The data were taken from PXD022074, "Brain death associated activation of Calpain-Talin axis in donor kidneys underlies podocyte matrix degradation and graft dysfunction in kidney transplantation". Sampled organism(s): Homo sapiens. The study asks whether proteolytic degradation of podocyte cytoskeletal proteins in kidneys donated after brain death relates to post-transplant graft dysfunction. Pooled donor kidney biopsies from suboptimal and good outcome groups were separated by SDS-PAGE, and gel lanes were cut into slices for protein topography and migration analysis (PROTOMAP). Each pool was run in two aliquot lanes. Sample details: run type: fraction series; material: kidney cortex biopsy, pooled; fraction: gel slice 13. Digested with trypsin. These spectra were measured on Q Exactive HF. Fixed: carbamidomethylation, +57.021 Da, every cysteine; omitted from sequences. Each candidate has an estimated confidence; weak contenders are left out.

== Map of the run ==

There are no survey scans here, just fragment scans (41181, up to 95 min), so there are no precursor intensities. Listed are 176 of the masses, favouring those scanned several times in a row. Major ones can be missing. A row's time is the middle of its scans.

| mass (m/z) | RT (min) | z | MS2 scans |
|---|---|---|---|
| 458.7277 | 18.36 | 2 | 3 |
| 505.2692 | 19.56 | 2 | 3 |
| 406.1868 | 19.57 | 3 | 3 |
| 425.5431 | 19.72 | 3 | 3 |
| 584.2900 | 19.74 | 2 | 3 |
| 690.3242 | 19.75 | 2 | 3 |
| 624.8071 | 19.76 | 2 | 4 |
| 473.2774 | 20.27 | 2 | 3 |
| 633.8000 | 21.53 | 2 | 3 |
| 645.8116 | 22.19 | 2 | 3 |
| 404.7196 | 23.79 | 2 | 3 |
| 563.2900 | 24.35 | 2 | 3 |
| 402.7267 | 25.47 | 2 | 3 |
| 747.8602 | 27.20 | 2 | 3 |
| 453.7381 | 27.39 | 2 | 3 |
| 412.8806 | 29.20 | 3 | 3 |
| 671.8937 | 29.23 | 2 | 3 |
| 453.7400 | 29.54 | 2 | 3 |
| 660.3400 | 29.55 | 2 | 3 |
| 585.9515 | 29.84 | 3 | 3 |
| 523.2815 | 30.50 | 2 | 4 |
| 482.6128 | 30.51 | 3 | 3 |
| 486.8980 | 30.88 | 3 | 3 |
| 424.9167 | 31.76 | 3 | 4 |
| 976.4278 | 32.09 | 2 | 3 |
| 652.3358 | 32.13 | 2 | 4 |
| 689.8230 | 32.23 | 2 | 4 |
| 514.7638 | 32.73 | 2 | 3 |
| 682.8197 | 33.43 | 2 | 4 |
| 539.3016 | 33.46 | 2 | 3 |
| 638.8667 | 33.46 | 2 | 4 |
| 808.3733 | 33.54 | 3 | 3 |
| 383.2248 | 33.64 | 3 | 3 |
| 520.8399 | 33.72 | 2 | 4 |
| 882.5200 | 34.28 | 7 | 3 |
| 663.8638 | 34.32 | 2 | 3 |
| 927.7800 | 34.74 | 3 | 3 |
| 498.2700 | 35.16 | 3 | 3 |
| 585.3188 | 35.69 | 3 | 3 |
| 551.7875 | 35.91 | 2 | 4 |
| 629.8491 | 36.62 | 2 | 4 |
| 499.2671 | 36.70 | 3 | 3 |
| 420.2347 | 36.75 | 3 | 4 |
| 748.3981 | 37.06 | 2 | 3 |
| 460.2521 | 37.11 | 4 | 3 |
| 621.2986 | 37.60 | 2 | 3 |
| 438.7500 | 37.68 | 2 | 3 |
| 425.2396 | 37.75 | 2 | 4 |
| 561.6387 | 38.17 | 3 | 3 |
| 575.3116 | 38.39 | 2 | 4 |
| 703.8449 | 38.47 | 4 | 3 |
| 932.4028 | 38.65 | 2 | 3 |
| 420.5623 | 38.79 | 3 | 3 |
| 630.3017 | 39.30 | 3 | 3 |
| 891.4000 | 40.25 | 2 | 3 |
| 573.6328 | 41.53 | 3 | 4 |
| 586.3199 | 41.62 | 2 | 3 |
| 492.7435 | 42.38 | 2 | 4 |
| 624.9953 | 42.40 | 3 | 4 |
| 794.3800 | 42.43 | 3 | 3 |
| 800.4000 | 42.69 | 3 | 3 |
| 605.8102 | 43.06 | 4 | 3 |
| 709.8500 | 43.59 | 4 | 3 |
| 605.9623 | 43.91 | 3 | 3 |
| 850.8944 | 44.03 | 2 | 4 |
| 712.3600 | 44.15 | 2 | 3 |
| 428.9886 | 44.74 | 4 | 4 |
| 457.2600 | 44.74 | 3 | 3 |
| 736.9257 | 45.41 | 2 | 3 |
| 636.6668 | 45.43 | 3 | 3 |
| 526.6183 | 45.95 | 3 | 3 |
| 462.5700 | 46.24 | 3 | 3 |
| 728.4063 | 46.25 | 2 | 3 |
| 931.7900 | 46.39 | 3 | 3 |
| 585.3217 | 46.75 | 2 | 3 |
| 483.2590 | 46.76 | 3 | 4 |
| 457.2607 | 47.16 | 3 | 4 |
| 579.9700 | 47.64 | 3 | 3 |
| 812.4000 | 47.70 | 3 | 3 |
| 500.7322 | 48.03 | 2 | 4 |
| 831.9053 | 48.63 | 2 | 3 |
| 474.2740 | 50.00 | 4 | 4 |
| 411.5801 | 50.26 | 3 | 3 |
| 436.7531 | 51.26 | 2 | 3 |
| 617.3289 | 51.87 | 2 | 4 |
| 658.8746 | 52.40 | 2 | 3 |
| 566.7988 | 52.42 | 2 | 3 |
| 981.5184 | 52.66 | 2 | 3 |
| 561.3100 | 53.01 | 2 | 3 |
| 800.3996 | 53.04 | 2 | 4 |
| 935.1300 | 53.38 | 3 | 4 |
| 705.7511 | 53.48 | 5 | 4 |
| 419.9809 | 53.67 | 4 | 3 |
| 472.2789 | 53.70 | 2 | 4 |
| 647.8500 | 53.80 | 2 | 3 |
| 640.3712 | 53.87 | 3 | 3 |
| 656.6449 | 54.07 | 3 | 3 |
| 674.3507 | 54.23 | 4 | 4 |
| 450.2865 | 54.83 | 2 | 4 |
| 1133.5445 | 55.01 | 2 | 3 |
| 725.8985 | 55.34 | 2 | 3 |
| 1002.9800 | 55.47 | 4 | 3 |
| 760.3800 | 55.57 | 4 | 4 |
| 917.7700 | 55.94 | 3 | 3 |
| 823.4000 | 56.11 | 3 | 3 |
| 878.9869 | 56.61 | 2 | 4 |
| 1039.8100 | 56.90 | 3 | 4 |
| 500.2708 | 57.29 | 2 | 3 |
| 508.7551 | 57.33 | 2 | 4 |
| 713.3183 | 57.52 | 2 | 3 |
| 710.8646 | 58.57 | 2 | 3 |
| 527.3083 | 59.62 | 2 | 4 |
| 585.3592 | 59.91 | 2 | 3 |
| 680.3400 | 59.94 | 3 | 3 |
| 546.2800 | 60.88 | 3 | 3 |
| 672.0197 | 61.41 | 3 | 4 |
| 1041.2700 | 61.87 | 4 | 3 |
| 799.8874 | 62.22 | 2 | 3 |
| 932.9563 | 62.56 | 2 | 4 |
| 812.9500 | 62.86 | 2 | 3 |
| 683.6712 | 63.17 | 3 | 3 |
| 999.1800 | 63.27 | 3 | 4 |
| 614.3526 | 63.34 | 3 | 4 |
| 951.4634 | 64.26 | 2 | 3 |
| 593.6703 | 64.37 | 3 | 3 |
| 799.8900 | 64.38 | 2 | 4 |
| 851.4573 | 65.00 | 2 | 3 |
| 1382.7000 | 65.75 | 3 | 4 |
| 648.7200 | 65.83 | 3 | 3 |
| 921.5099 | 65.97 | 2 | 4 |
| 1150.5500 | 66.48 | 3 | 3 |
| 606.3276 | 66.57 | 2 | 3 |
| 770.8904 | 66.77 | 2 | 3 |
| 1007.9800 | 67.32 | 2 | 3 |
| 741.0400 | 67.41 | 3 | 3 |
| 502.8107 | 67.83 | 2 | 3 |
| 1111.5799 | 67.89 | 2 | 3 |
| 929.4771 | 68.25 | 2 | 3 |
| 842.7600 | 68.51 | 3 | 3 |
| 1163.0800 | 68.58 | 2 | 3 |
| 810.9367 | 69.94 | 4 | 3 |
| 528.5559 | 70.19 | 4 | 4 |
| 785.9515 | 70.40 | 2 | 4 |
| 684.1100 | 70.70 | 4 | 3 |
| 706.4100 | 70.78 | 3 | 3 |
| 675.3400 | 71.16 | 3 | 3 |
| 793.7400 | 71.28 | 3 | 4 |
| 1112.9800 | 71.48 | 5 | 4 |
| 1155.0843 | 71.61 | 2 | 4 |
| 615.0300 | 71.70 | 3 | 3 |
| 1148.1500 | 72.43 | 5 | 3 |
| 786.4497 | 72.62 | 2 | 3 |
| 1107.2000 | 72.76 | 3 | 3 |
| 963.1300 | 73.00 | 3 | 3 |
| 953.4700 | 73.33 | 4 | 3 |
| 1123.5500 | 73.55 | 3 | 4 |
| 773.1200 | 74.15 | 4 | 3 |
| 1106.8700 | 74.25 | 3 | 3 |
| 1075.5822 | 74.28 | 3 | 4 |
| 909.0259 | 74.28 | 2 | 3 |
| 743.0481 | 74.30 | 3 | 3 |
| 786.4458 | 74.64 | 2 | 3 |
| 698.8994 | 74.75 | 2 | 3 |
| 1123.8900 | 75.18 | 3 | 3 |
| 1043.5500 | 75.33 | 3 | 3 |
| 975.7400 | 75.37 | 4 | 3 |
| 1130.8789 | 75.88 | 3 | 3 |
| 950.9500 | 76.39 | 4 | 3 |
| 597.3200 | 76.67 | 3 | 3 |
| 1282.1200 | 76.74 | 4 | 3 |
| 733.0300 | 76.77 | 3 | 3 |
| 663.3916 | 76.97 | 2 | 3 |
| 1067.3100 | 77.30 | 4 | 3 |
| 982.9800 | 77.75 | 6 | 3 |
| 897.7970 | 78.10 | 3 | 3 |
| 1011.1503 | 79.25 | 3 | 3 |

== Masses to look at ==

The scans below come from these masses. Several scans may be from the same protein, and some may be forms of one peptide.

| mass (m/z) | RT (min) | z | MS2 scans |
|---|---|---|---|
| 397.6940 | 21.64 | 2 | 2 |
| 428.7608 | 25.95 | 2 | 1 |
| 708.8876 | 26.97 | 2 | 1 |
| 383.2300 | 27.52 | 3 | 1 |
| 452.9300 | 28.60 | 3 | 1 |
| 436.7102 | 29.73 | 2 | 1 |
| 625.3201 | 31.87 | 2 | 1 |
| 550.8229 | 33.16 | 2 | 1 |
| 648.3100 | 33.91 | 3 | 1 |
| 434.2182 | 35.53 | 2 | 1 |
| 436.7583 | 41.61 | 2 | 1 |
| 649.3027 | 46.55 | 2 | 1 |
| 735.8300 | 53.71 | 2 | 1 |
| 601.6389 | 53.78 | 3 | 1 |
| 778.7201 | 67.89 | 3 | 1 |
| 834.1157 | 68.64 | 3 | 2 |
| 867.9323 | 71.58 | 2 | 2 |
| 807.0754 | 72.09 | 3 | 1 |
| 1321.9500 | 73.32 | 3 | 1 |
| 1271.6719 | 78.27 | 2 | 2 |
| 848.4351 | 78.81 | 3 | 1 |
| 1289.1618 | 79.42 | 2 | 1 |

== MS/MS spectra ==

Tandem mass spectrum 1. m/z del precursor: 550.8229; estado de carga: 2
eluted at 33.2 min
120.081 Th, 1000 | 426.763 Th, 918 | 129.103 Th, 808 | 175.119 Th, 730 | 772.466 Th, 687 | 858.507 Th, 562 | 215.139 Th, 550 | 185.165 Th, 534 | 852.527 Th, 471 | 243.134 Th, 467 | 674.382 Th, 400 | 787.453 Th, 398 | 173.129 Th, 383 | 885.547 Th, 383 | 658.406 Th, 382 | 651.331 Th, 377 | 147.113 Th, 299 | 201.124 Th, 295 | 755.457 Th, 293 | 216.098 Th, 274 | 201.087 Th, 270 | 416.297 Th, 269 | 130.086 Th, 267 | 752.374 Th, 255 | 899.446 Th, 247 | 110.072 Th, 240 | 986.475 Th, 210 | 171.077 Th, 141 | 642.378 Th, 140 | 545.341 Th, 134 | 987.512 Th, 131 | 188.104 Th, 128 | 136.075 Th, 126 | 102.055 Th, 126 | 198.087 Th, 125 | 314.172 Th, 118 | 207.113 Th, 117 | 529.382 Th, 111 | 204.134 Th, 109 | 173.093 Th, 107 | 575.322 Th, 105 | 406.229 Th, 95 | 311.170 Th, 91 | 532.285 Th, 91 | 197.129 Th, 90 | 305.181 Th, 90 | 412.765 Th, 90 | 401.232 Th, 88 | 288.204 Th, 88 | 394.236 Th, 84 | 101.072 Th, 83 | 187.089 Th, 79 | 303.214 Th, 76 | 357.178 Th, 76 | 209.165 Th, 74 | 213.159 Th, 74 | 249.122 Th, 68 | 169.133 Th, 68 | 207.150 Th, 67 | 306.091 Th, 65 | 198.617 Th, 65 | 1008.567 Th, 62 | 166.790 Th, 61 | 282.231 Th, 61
Candidates, best first:
* LEALEEKIR | strong, 90%
From: Histidine--tRNA ligase, cytoplasmic (HARS1, P12081)
Peak annotations:
102.055  imm(E)
175.119  y1
215.139  a2
243.134  b2
288.204  y2
314.172  b3
394.236  y6 2+
416.297  y3
545.341  y4
674.382  y5
858.507  y7
Apparently also in the isolation window: ISFTGSTTTGK (2+), giving y1 147.113, b2 201.124, y2 204.134, y3 305.181, y4 406.229, y7 651.331, y8 752.374, y9 899.446, y10 986.475

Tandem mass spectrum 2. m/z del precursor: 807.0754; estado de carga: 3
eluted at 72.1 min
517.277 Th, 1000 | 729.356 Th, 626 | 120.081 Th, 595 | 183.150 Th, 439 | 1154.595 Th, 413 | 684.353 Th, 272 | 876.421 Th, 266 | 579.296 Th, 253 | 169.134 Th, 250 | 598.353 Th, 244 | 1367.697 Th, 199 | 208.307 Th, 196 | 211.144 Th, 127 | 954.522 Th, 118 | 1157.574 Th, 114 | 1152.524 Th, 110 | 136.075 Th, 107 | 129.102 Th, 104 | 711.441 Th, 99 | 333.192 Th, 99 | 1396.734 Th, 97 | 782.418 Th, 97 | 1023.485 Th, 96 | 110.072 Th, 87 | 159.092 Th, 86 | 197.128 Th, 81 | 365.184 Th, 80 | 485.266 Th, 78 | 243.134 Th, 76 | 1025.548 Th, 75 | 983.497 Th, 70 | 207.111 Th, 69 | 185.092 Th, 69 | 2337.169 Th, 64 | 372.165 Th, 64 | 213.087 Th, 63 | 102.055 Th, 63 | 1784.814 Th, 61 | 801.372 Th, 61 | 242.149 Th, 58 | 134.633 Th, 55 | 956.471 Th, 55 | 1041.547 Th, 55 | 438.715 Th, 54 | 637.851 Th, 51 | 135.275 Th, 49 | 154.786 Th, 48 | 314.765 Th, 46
Candidates, best first:
* KGELGILQDAEIEFFPDPSWK | very strong, 99%
From: Cytosolic beta-glucosidase (GBA3, Q9H227)
Peak annotations:
102.055  imm(E)
120.081  imm(F)
129.102  y1-H2O
159.092  imm(W)
185.092  internal-PS
213.087  internal-PD
242.149  internal-LQ
243.134  internal-EL
333.192  y2
365.184  y6 2+
438.715  y7 2+
485.266  b5
517.277  y4
598.353  b6
711.441  b7
729.356  y6
876.421  y7
954.522  b9
1023.485  y8
1025.548  b10
1152.524  y9
1154.595  b11
1396.734  b13

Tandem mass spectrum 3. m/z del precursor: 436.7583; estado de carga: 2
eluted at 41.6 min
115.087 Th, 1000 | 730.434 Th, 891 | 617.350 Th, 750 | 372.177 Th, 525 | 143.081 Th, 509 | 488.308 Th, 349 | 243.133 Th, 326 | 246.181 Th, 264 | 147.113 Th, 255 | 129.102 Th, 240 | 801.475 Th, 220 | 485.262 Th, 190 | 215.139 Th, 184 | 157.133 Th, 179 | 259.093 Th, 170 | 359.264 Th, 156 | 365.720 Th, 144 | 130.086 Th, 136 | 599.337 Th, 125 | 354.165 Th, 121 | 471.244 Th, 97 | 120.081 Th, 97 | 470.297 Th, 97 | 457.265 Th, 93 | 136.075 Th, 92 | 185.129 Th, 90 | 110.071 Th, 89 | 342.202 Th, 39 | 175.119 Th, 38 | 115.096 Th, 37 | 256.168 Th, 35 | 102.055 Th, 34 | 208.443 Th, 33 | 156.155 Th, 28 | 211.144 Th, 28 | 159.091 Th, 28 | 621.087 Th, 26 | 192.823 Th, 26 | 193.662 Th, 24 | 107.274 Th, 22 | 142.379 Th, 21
Candidates, best first:
* AALEELVK | very strong, 99%
From: Histidine--tRNA ligase, cytoplasmic (HARS1, P12081)
Peak annotations:
102.055  imm(E)
115.087  a2
129.102  y1-H2O
130.086  y1-NH3
143.081  b2
147.113  y1
157.133  internal-AL-CO
185.129  internal-AL
215.139  internal-LE-CO
243.133  internal-LE
246.181  y2
256.168  b3
259.093  internal-EE
342.202  internal-ELV
354.165  internal-LEE-H2O
359.264  y3
365.720  y6 2+
372.177  internal-LEE
470.297  y4-H2O
471.244  internal-EELV
485.262  internal-LEEL
488.308  y4
599.337  y5-H2O
617.350  y5
730.434  y6
801.475  y7

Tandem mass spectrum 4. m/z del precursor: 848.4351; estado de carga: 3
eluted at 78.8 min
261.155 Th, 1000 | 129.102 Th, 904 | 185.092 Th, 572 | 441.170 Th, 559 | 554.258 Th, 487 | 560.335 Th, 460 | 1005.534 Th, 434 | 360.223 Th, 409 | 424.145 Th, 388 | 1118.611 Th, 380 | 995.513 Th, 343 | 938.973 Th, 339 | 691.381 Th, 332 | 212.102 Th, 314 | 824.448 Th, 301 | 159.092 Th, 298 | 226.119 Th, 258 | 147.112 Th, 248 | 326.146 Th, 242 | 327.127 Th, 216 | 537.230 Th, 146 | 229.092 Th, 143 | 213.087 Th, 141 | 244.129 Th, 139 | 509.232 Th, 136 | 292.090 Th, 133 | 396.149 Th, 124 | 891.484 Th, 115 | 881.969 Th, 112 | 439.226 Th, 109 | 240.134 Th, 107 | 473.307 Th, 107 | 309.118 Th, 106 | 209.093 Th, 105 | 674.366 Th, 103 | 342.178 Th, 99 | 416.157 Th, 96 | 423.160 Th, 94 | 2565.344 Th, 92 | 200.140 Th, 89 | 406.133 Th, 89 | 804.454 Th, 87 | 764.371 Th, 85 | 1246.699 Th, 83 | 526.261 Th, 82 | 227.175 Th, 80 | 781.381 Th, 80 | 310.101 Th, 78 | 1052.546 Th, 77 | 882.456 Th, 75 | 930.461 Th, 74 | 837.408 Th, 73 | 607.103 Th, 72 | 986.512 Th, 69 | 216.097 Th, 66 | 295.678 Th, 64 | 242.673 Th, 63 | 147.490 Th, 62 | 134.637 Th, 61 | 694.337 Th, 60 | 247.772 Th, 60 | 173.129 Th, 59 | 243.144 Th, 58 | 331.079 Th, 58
Candidates, best first:
* DPNNLLNDWSQKLNSLMSLVNK | very strong, 99%
From: 26S proteasome non-ATPase regulatory subunit 12 (PSMD12, O00232)
Peak annotations:
129.102  y1-H2O
147.112  y1
159.092  imm(W)
185.092  a2
212.102  internal-PN
213.087  b2
216.097  internal-SQ
227.175  internal-LL
229.092  internal-NN
243.144  y2-H2O
244.129  y2-NH3
261.155  y2
309.118  b3-H2O
310.101  b3-NH3
326.146  internal-PNN
327.127  b3
342.178  internal-NNL
360.223  y3
416.157  internal-NDW
423.160  b4-H2O
424.145  b4-NH3
439.226  internal-PNNL
441.170  b4
473.307  y4
526.261  a5
537.230  b5-NH3
554.258  b5
560.335  y5
674.366  y6-NH3
691.381  y6
764.371  b7-NH3
781.381  b7
804.454  y7
824.448  y14 2+
881.969  y15 2+
891.484  y8
930.461  y16-NH3 2+
938.973  y16 2+
986.512  y17-H2O 2+
995.513  y17 2+
1005.534  y9
1118.611  y10
1246.699  y11

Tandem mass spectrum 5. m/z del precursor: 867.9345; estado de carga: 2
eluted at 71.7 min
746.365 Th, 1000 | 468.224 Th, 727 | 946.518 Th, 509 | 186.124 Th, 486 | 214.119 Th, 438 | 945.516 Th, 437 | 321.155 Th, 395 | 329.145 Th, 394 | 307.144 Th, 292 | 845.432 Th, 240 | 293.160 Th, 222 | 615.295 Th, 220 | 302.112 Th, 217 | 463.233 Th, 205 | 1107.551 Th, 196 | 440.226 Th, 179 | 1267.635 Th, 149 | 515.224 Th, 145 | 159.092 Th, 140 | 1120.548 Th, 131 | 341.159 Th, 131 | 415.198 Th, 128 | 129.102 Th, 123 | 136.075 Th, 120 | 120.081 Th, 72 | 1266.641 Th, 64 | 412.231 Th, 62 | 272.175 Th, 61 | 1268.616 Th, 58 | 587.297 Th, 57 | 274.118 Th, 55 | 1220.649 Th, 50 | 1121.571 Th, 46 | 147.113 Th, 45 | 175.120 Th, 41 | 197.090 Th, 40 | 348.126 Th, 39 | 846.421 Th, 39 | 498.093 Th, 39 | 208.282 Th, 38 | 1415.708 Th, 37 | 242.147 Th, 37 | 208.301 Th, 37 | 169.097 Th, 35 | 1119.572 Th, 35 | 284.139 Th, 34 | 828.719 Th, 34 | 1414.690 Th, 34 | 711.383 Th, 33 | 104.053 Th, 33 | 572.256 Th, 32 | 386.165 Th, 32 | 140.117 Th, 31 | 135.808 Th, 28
Candidates, best first:
* NVDWIYVVPWGVCK | very strong, 99%
From: Cytosolic beta-glucosidase (GBA3, Q9H227)
Peak annotations:
129.102  y1-H2O
136.075  imm(Y)
147.113  y1
159.092  imm(W)
186.124  a2
197.090  b2-NH3
214.119  b2
274.118  internal-DW-CO
284.139  internal-PW
302.112  internal-DW
307.144  y2
329.145  b3
341.159  internal-PWG
415.198  internal-DWI
440.226  internal-VPWG
463.233  y4
515.224  b4
746.365  y6
845.432  y7
1220.649  y10

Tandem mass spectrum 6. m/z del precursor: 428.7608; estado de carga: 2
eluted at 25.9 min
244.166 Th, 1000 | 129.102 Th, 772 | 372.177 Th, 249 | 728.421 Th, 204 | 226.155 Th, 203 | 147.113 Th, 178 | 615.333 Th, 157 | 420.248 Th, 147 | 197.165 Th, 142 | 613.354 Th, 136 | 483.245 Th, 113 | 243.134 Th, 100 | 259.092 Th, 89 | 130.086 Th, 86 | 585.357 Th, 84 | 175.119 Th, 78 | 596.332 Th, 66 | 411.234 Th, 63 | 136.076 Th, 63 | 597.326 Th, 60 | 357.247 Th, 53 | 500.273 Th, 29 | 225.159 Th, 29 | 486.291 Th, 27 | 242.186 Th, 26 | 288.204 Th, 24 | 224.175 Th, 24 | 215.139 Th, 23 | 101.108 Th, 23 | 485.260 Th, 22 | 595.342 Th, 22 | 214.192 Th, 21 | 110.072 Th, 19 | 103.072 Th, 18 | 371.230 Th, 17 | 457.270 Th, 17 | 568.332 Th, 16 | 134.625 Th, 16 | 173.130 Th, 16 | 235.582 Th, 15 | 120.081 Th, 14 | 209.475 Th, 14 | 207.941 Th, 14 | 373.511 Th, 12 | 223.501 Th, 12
Candidates, best first:
* KLEEIPK | very strong, 99%
From: 26S proteasome non-ATPase regulatory subunit 12 (PSMD12, O00232)
Peak annotations:
101.108  a1
129.102  y1-H2O
130.086  y1-NH3
147.113  y1
214.192  a2
215.139  internal-LE-CO
224.175  b2-H2O
225.159  b2-NH3
226.155  y2-H2O
242.186  b2
243.134  internal-LE
244.166  y2
259.092  internal-EE
357.247  y3
371.230  b3
372.177  internal-LEE
420.248  parent-NH3 2+
483.245  b4-NH3
485.260  internal-LEEI
486.291  y4
500.273  b4
585.357  a5
595.342  b5-H2O
596.332  b5-NH3
597.326  y5-H2O
613.354  b5
615.333  y5
728.421  y6

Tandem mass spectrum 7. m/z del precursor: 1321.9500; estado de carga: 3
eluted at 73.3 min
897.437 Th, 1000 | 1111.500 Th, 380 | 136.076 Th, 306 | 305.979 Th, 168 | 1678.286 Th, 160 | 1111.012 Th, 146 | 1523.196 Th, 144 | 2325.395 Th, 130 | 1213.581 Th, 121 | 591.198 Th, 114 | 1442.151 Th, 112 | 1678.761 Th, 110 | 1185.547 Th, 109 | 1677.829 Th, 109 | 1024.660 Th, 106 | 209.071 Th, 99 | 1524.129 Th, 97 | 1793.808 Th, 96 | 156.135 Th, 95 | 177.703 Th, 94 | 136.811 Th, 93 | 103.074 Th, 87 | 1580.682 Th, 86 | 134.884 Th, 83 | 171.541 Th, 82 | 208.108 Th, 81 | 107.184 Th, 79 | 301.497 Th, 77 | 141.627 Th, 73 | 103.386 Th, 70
Candidates, best first:
* DTYNNPVIYITENGFPQSDPAPLDDTQRWEYFR via the M+2 peak | very weak, 25%
* DTYNNPVIYITEN[Deamidated]GFPQSDPAPLDDTQRWEYFR via the M+1 peak | very weak, 25%
* another sequence or form | weak, 50%
From: Cytosolic beta-glucosidase (GBA3, Q9H227), if the peptide is right
Peak annotations, assuming the first:
136.076  imm(Y)
591.198  b5-NH3
897.437  y14 2+
1111.012  y18 2+
1523.196  y25 2+
1677.829  y28 2+

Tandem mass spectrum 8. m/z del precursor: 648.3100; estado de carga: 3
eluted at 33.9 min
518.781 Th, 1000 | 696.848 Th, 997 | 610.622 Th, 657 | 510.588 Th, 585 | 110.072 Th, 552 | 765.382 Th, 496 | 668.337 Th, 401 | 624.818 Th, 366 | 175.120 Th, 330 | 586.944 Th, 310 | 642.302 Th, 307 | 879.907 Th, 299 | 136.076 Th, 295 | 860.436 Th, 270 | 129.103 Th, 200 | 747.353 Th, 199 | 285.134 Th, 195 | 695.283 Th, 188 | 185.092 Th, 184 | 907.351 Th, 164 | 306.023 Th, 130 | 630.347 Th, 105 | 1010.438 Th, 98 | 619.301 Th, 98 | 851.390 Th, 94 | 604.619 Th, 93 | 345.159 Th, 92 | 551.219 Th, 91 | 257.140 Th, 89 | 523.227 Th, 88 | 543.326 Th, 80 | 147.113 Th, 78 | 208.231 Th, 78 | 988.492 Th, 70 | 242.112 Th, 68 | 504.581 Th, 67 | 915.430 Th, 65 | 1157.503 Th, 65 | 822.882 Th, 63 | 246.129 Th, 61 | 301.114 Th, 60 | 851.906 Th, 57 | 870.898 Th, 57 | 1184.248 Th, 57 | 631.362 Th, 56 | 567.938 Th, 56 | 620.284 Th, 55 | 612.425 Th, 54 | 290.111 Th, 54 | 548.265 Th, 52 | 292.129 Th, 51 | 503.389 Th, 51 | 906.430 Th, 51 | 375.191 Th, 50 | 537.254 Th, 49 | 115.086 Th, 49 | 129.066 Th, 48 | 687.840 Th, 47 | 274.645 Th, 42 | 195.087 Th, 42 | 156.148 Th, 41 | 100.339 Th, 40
Candidates, best first:
* [Acetyl]-AAGGDHGSPDSYRSPLASR | strong, 90%
From: Adenylosuccinate lyase (ADSL, P30566)
Peak annotations:
110.072  imm(H)
129.066  internal-AG
136.076  imm(Y)
175.120  y1
185.092  b2
195.087  internal-HG
242.112  b3
301.114  internal-AGGD
518.781  y9 2+
523.227  a6
543.326  y5
551.219  b6
567.938  y16 3+
586.944  y17 3+
610.622  y18 3+
624.818  y11 2+
630.347  y6
642.302  parent-H2O 3+
668.337  y12 2+
687.840  y13-H2O 2+
695.283  b8
696.848  y13 2+
765.382  y14 2+
822.882  y15 2+
851.390  y16 2+
870.898  y17-H2O 2+
879.907  y17 2+
906.430  y18-H2O 2+
907.351  b10
915.430  y18 2+

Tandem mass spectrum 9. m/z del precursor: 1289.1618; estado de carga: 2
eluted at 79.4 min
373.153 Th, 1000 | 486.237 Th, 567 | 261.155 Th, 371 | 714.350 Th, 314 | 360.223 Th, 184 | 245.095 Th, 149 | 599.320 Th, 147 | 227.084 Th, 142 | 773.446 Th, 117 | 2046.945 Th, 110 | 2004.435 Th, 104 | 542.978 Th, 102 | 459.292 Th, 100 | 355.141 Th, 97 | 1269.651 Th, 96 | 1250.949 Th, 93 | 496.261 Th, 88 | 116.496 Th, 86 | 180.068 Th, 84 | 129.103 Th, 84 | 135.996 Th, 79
Candidates, best first:
* [Delta:H(2)C(2)]-M[Oxidation]AQLLDLSVDESEAFLSNLVVNK | weak, 40%
* another sequence or form | weak, 60%
From: 26S proteasome non-ATPase regulatory subunit 12 (PSMD12, O00232), if the peptide is right
Peak annotations:
129.103  y1-H2O
227.084  b2-H2O
245.095  b2
261.155  y2
355.141  b3-H2O
360.223  y3
373.153  b3
459.292  y4
486.237  b4
599.320  b5
714.350  b6
773.446  y7

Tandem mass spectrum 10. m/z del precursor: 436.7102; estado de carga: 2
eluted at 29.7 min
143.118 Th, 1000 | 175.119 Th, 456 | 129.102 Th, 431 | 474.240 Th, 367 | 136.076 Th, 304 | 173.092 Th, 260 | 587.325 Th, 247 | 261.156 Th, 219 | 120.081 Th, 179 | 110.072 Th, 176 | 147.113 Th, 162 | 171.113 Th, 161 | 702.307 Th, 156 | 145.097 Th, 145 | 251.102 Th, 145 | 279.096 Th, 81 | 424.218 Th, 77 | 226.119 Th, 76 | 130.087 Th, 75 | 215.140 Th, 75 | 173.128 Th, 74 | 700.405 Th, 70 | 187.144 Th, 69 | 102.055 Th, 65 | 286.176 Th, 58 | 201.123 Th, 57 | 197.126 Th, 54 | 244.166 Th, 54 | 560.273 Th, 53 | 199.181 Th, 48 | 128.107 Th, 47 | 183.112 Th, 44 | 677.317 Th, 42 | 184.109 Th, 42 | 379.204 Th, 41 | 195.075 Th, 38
Candidates, best first:
* GIDYYNK | strong, 95%
From: Cytosolic beta-glucosidase (GBA3, Q9H227)
Peak annotations:
129.102  y1-H2O
130.087  y1-NH3
136.076  imm(Y)
143.118  a2
147.113  y1
171.113  b2
261.156  y2
424.218  y3
702.307  y5
Apparently also in the isolation window: TALLGGGQR (2+), giving b2 173.092, y1 175.119, b3 286.176, y5 474.240, y6 587.325, y7 700.405

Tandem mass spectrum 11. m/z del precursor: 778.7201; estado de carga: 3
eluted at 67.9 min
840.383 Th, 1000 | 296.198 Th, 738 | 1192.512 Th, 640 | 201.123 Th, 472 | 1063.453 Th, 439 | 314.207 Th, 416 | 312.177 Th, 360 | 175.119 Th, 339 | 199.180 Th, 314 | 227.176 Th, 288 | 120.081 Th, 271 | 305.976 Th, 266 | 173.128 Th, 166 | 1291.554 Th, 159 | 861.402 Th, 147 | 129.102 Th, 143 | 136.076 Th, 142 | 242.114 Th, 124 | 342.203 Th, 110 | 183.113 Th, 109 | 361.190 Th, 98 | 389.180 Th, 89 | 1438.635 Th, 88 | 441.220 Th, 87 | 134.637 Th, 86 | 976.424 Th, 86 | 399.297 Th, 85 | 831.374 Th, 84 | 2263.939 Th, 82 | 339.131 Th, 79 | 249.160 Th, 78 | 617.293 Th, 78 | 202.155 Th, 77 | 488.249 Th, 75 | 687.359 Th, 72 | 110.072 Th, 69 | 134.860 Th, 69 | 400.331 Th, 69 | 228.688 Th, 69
Candidates, best first: none found

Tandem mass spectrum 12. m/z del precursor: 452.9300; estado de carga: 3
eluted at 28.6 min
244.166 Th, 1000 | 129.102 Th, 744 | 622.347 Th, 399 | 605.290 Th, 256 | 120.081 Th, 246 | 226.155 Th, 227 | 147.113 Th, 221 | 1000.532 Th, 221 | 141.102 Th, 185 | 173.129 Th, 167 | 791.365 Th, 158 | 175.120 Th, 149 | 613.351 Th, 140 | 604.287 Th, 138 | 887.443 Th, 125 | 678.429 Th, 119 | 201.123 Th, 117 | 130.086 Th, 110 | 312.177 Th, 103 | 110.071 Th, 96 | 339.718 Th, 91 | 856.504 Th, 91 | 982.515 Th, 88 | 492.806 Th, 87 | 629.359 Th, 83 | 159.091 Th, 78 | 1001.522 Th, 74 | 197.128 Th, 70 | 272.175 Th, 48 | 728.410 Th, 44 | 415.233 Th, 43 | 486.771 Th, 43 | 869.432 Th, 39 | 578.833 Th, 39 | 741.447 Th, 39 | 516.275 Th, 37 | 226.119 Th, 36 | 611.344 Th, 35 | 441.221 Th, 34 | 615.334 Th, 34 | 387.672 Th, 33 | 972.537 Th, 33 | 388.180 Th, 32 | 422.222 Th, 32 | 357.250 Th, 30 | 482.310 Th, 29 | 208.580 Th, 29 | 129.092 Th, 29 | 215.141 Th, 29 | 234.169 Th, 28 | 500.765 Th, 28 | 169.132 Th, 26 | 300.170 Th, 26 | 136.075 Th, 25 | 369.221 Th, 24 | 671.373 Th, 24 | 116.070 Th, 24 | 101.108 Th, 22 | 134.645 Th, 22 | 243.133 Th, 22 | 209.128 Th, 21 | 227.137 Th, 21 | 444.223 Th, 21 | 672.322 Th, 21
Compared with scan 6, the neutral mass is about 500.26 Da heavier. The peaks in common include scan 6's y1, y2, y3, y5 and y6. Moved by the same mass: that scan's b4 to 1000.532 (b9 here).
Candidates, best first:
* ISGDKKLEEIPK | very strong, 99%
From: 26S proteasome non-ATPase regulatory subunit 12 (PSMD12, O00232)
Peak annotations:
101.108  imm(K)
129.102  y1-H2O
130.086  y1-NH3
147.113  y1
173.129  a2
201.123  b2
226.155  y2-H2O
227.137  y2-NH3
243.133  internal-LE
244.166  y2
357.250  y3
388.180  internal-SGDK
415.233  y11 3+
492.806  y8 2+
500.765  b9 2+
578.833  y10 2+
611.344  b6-H2O
613.351  y11-H2O 2+
615.334  y5
622.347  y11 2+
629.359  b6
728.410  y6
856.504  y7
972.537  a9
982.515  b9-H2O
1000.532  b9

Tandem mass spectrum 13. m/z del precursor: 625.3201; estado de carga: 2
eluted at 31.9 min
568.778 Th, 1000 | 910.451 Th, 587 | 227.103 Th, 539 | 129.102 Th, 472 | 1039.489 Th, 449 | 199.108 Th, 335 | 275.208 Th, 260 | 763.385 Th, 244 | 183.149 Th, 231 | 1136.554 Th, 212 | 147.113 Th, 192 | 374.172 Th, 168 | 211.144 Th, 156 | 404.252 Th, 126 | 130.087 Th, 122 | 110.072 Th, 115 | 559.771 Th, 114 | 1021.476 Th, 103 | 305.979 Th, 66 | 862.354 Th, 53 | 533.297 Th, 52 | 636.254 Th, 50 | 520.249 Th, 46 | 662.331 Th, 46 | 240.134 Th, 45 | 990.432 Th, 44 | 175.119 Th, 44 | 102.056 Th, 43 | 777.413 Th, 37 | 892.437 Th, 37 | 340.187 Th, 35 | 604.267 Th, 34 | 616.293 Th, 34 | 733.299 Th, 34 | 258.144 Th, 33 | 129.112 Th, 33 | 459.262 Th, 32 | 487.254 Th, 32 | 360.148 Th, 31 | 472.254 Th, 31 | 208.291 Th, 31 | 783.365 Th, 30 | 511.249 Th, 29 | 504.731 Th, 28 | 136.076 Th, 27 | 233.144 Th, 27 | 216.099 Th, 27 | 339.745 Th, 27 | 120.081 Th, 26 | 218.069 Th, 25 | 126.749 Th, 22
Candidates, best first:
* LPEFTEEEKK | very strong, 99%
From: Cytosolic beta-glucosidase (GBA3, Q9H227)
Peak annotations:
102.056  imm(E)
120.081  imm(F)
129.102  y1-H2O
130.087  y1-NH3
147.113  y1
183.149  a2
199.108  internal-PE-CO
211.144  b2
227.103  internal-PE
240.134  internal-EK-H2O
258.144  internal-EK
275.208  y2
340.187  b3
374.172  internal-PEF
404.252  y3
459.262  a4
487.254  b4
511.249  y8-H2O 2+
520.249  y8 2+
533.297  y4
559.771  y9-H2O 2+
568.778  y9 2+
662.331  y5
733.299  internal-PEFTEE
763.385  y6
892.437  y7-H2O
910.451  y7
1021.476  y8-H2O
1039.489  y8
1136.554  y9

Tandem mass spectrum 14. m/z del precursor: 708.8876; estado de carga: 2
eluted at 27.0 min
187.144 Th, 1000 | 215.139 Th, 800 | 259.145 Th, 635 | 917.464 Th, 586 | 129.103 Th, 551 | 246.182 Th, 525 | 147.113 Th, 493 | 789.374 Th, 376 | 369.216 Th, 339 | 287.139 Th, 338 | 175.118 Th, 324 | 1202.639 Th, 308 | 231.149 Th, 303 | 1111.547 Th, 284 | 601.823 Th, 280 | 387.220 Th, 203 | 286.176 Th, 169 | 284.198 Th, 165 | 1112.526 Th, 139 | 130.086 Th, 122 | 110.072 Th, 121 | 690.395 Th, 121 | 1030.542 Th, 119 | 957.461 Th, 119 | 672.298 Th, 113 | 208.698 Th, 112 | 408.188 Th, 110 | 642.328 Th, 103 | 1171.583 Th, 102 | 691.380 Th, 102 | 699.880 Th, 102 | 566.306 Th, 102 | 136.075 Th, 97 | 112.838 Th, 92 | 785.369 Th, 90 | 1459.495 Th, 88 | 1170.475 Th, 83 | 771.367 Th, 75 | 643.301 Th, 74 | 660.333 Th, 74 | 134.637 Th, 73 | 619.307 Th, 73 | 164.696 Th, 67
Candidates, best first:
* TLATIKEQNGDVK | very strong, 99%
From: 26S proteasome non-ATPase regulatory subunit 12 (PSMD12, O00232)
Peak annotations:
129.103  y1-H2O
130.086  y1-NH3
147.113  y1
187.144  a2
215.139  b2
246.182  y2
286.176  b3
369.216  b4-H2O
387.220  b4
566.306  y10 2+
601.823  y11 2+
642.328  y6-H2O
643.301  y6-NH3
660.333  y6
699.880  parent-H2O 2+
771.367  y7-H2O
789.374  y7
917.464  y8
1030.542  y9
1171.583  b11
1202.639  y11

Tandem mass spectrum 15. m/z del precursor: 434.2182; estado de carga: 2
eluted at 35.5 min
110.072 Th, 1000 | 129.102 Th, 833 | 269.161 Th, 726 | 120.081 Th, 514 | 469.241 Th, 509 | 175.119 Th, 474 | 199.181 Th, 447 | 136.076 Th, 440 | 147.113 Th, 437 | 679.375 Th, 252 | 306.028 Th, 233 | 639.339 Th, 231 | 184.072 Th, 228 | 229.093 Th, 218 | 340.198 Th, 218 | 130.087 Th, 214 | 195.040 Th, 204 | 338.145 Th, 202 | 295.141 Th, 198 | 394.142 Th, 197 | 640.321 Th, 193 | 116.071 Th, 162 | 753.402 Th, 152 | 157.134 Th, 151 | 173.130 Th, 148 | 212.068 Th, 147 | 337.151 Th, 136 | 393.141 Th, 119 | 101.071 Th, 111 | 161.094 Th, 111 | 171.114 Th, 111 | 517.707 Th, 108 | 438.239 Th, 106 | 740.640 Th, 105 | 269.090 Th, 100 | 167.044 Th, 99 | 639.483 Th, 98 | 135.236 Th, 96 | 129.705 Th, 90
Candidates, best first:
* NNGLEAHL | very strong, 99%
From: Cytosolic beta-glucosidase (GBA3, Q9H227)
Peak annotations:
110.072  imm(H)
212.068  b2-NH3
229.093  b2
269.090  b3-NH3
269.161  y2
338.145  internal-EAH
340.198  y3
469.241  y4

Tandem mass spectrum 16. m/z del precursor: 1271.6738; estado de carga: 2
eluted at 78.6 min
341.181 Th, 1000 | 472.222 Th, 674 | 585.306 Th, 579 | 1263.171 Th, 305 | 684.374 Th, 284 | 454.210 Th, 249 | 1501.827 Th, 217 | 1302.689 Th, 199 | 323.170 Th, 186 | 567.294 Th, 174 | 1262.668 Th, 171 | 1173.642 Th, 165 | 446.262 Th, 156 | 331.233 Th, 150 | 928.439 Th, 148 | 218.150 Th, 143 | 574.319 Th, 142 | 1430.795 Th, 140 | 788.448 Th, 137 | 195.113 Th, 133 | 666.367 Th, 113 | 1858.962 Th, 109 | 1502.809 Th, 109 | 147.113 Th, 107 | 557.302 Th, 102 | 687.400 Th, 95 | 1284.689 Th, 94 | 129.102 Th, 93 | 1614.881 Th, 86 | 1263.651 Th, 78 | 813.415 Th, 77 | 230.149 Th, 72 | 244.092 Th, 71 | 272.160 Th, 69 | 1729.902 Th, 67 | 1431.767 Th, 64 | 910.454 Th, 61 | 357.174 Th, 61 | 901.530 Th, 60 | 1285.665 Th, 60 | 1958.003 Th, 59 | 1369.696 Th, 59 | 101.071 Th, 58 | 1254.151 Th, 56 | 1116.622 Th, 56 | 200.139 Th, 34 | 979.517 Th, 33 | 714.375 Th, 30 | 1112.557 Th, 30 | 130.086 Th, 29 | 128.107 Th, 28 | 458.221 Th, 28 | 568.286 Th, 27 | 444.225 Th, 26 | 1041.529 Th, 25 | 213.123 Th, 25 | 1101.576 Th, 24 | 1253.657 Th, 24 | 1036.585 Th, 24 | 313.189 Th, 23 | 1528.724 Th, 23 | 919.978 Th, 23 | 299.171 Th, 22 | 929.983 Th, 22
Candidates, best first:
* [Acetyl]-LGQMLVEDIAKEGSQLTLQDLAK | strong, 90%
From: Glutathione hydrolase 5 proenzyme (GGT5, P36269)
Peak annotations:
101.071  imm(Q)
128.107  a1
129.102  y1-H2O
130.086  y1-NH3
147.113  y1
195.113  b2-H2O
200.139  y2-H2O
213.123  b2
218.150  y2
244.092  internal-QD
313.189  a3
323.170  b3-H2O
331.233  y3
341.181  b3
357.174  internal-LQD
444.225  a4
446.262  y4
454.210  b4-H2O
458.221  internal-TLQD
472.222  b4
567.294  b5-H2O
568.286  b5-NH3
574.319  y5
585.306  b5
666.367  b6-H2O
684.374  b6
687.400  y6
788.448  y7
813.415  b7
901.530  y8
928.439  b8
929.983  y17 2+
979.517  y18 2+
1041.529  b9
1101.576  y20 2+
1112.557  b10
1116.622  y10
1173.642  y11
1262.668  parent-H2O 2+
1263.171  parent-NH3 2+
1284.689  y12-H2O
1285.665  y12-NH3
1302.689  y12
1369.696  b12
1430.795  y13
1501.827  y14
1614.881  y15
1729.902  y16
1858.962  y17

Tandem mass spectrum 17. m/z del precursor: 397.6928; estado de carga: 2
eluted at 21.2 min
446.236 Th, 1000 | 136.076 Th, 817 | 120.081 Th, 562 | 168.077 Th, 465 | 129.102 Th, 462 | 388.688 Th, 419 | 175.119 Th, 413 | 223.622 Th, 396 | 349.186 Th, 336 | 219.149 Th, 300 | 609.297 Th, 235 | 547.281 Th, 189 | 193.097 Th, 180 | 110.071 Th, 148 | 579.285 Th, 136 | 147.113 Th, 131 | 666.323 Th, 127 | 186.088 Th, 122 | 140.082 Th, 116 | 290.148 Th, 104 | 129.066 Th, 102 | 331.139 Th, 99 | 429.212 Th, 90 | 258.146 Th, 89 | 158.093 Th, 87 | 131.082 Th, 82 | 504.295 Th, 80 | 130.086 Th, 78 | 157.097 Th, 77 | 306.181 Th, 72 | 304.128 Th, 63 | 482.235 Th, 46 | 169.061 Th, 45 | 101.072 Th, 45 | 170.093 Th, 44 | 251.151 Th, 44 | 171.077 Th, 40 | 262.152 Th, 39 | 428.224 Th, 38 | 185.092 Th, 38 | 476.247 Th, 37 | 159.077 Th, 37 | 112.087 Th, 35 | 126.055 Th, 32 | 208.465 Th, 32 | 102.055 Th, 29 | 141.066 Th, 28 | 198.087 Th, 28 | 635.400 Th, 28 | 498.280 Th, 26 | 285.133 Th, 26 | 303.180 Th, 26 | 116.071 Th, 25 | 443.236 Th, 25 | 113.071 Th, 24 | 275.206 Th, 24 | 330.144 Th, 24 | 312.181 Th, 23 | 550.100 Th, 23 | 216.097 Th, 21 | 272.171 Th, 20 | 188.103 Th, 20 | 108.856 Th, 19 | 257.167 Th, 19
Candidates, best first:
* QGYPSSR | very strong, 99%
From: Cytosolic beta-glucosidase (GBA3, Q9H227)
Peak annotations:
101.072  a1
112.087  imm(R-NH3)
136.076  imm(Y)
157.097  internal-PS-CO
158.093  a2
168.077  b2-H2O
169.061  b2-NH3
175.119  y1
185.092  internal-PS
186.088  b2
223.622  y4 2+
262.152  y2
331.139  b3-H2O
349.186  y3
388.688  parent-H2O 2+
428.224  y4-H2O
429.212  y4-NH3
446.236  y4
609.297  y5
666.323  y6

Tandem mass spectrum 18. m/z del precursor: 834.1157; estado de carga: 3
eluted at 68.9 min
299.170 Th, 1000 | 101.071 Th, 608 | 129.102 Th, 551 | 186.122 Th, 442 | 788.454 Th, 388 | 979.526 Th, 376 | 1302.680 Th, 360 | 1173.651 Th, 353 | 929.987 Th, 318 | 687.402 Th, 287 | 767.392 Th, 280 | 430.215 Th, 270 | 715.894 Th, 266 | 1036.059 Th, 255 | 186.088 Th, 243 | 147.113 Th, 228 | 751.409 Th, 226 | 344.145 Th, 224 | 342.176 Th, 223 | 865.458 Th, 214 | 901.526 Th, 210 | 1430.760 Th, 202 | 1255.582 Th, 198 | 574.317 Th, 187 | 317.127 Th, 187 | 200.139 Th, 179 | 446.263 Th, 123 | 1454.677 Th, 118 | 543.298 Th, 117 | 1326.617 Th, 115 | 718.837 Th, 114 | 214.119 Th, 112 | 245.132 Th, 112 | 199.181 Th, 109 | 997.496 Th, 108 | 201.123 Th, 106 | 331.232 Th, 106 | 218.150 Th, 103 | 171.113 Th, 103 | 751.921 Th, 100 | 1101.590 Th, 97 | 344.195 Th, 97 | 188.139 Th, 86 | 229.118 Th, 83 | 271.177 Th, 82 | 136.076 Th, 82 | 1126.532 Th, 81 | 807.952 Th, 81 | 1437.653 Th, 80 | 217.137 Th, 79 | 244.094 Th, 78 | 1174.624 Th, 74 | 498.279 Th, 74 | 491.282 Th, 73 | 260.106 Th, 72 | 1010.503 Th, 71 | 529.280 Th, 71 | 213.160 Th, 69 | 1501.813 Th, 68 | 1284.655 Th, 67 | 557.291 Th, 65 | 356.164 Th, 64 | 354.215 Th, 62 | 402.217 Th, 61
Compared with scan 16, the neutral mass is about 42.01 Da lighter. Shared peaks include scan 16's y7, y8, y11, y12, y14, y17 2+, y18 2+ and y20 2+. Shifted by that mass: scan 16's b2 to 171.113, b3 to 299.170, b4 to 430.215, b5 to 543.298.
Candidates, best first:
* LGQMLVEDIAKEGSQLTLQDLAK | very strong, 99%
From: Glutathione hydrolase 5 proenzyme (GGT5, P36269)
Peak annotations:
101.071  imm(Q)
129.102  y1-H2O
147.113  y1
171.113  b2
186.088  internal-GQ
200.139  y2-H2O
201.123  y2-NH3
213.160  internal-LV
217.137  internal-ML-CO
218.150  y2
229.118  internal-VE
244.094  internal-QD
245.132  internal-ML
260.106  internal-QM
271.177  a3
299.170  b3
317.127  internal-GQM
331.232  y3
344.145  internal-VED
402.217  a4
430.215  b4
446.263  y4
543.298  b5
557.291  y5-NH3
574.317  y5
687.402  y6
715.894  y13 2+
751.409  y14 2+
788.454  y7
807.952  y15 2+
865.458  y16 2+
901.526  y8
929.987  y17 2+
979.526  y18 2+
1036.059  y19 2+
1101.590  y20 2+
1173.651  y11
1284.655  y12-H2O
1302.680  y12
1430.760  y13
1501.813  y14

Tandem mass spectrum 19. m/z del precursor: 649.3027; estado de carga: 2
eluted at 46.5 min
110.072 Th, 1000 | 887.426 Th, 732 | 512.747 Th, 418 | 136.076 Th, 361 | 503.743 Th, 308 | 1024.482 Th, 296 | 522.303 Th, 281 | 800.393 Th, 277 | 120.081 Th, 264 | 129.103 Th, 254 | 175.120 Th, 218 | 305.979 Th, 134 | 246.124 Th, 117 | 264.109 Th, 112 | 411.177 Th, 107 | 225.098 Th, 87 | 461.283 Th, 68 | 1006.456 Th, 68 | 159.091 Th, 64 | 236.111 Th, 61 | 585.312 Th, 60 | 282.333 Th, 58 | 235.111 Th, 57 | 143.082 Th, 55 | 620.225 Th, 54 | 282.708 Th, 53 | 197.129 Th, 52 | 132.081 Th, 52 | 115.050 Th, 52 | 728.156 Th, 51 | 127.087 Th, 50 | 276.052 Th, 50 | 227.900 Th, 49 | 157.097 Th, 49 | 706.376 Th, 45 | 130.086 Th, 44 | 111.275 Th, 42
Candidates, best first:
* SWHSYDSLFR | very strong, 99%
From: Cytosolic beta-glucosidase (GBA3, Q9H227)
Peak annotations:
110.072  imm(H)
120.081  imm(F)
136.076  imm(Y)
159.091  imm(W)
175.120  y1
225.098  internal-HS
246.124  a2
411.177  b3
503.743  y8-H2O 2+
512.747  y8 2+
522.303  y4
800.393  y6
887.426  y7
1024.482  y8

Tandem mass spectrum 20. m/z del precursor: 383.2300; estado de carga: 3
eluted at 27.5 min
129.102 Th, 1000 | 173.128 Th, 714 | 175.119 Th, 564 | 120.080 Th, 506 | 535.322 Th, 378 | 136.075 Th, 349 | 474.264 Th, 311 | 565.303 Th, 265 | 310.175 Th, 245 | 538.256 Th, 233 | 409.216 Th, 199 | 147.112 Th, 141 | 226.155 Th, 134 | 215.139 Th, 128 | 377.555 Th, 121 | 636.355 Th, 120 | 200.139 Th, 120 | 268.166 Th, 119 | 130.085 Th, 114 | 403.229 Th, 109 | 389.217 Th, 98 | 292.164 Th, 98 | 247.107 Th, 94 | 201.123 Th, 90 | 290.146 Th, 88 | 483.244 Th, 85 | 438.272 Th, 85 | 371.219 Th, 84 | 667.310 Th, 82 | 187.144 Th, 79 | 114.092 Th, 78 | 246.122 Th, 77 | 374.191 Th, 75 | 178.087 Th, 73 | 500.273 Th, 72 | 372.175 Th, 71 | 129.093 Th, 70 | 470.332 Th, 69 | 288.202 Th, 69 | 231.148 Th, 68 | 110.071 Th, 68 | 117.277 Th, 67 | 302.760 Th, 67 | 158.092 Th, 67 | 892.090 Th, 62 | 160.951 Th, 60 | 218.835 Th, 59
Compared with scan 6, the neutral mass is about 291.16 Da heavier. Shared peaks include that scan's b4 and y1. Shifted by that mass: that scan's y2 to 535.322 (y4 here).
Candidates, best first:
* KLEEIPKYK | very strong, 99%
From: 26S proteasome non-ATPase regulatory subunit 12 (PSMD12, O00232)
Peak annotations:
129.102  y1-H2O
130.085  y1-NH3
136.075  imm(Y)
147.112  y1
268.166  y4 2+
292.164  y2-H2O
310.175  y2
372.175  internal-LEE
377.555  parent-NH3 3+
389.217  internal-PKY
438.272  y3
483.244  b4-NH3
500.273  b4
535.322  y4

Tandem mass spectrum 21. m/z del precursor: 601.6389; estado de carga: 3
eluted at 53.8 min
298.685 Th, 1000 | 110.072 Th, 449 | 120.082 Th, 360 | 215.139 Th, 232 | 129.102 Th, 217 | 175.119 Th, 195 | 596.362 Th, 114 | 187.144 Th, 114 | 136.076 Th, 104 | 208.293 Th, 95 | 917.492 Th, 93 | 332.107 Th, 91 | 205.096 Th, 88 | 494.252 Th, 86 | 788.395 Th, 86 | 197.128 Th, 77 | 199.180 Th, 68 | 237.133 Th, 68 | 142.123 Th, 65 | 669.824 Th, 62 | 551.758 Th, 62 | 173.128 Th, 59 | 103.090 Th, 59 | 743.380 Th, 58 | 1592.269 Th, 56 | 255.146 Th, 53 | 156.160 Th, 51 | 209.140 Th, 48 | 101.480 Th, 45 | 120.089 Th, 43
Candidates, best first:
* FGLFHVDFEDPARPR | very strong, 99%
From: Cytosolic beta-glucosidase (GBA3, Q9H227)
Peak annotations:
110.072  imm(H)
120.082  imm(F)
175.119  y1
205.096  b2
209.140  internal-HV-CO
237.133  internal-HV
255.146  y2-NH3
298.685  y5 2+
494.252  y8 2+
551.758  y9 2+
596.362  y5
669.824  y11 2+
743.380  y12 2+

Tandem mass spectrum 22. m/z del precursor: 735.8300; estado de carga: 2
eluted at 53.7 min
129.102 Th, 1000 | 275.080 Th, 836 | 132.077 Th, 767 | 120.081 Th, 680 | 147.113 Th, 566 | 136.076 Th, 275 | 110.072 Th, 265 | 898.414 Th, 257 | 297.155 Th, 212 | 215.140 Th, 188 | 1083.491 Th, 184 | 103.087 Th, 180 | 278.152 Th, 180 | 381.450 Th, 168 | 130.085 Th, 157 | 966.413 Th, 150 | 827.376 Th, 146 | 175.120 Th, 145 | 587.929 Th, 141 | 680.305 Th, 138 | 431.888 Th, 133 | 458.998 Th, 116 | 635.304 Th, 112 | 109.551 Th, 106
Candidates, best first:
* NCIGQAFAMAEMK | very strong, 99%
From: Cytochrome P450 4F3 (CYP4F3, Q08477) (or a close relative)
Peak annotations:
120.081  imm(F)
129.102  y1-H2O
130.085  y1-NH3
147.113  y1
275.080  b2
278.152  y2
680.305  y6
827.376  y7
898.414  y8
1083.491  y10

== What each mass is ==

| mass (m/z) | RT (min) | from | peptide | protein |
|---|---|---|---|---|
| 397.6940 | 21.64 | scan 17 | QGYPSSR | GBA3 |
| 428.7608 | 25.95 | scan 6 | KLEEIPK | PSMD12 |
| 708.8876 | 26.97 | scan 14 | TLATIKEQNGDVK | PSMD12 |
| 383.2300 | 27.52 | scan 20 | KLEEIPKYK | PSMD12 |
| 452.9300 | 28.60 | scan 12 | ISGDKKLEEIPK | PSMD12 |
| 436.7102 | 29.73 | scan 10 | GIDYYNK | GBA3 |
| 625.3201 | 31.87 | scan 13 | LPEFTEEEKK | GBA3 |
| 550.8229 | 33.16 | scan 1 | LEALEEKIR | HARS1 |
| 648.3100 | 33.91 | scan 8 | [Acetyl]-AAGGDHGSPDSYRSPLASR | ADSL |
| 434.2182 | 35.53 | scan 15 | NNGLEAHL | GBA3 |
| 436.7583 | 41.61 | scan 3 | AALEELVK | HARS1 |
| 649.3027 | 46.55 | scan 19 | SWHSYDSLFR | GBA3 |
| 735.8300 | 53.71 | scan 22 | NCIGQAFAMAEMK | CYP4F3 (or a close relative) |
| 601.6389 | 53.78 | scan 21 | FGLFHVDFEDPARPR | GBA3 |
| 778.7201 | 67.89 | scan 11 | unknown | - |
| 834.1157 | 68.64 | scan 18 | LGQMLVEDIAKEGSQLTLQDLAK | GGT5 |
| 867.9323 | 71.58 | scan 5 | NVDWIYVVPWGVCK | GBA3 |
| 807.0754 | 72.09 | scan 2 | KGELGILQDAEIEFFPDPSWK | GBA3 |
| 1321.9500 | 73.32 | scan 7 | DTYNNPVIYITENGFPQSDPAPLDDTQRWEYFR via the M+2 peak (only a guess) | GBA3, if the peptide is right |
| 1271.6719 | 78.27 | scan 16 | [Acetyl]-LGQMLVEDIAKEGSQLTLQDLAK | GGT5 |
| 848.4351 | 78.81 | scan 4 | DPNNLLNDWSQKLNSLMSLVNK | PSMD12 |
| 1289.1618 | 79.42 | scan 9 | [Delta:H(2)C(2)]-M[Oxidation]AQLLDLSVDESEAFLSNLVVNK (only a guess) | PSMD12, if the peptide is right |

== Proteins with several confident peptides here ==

- Scans 1 and 3: 2 peptides of Histidine--tRNA ligase, cytoplasmic (HARS1, P12081). These scans cover residues 5-12 and 397-405 of its 509 residues.
- Scans 2, 5, 10, 13, 15, 17, 19 and 21: 8 peptides of Cytosolic beta-glucosidase (GBA3, Q9H227). These scans cover residues 96-102, 204-213, 279-295, 321-355, 433-447 and 462-469 of its 469 residues. Scan 7 may belong here too.
- Scans 4, 6, 12, 14 and 20: 5 peptides of 26S proteasome non-ATPase regulatory subunit 12 (PSMD12, O00232). These scans cover residues 148-160, 290-303 and 420-441 of its 456 residues. Scan 9 may belong here too.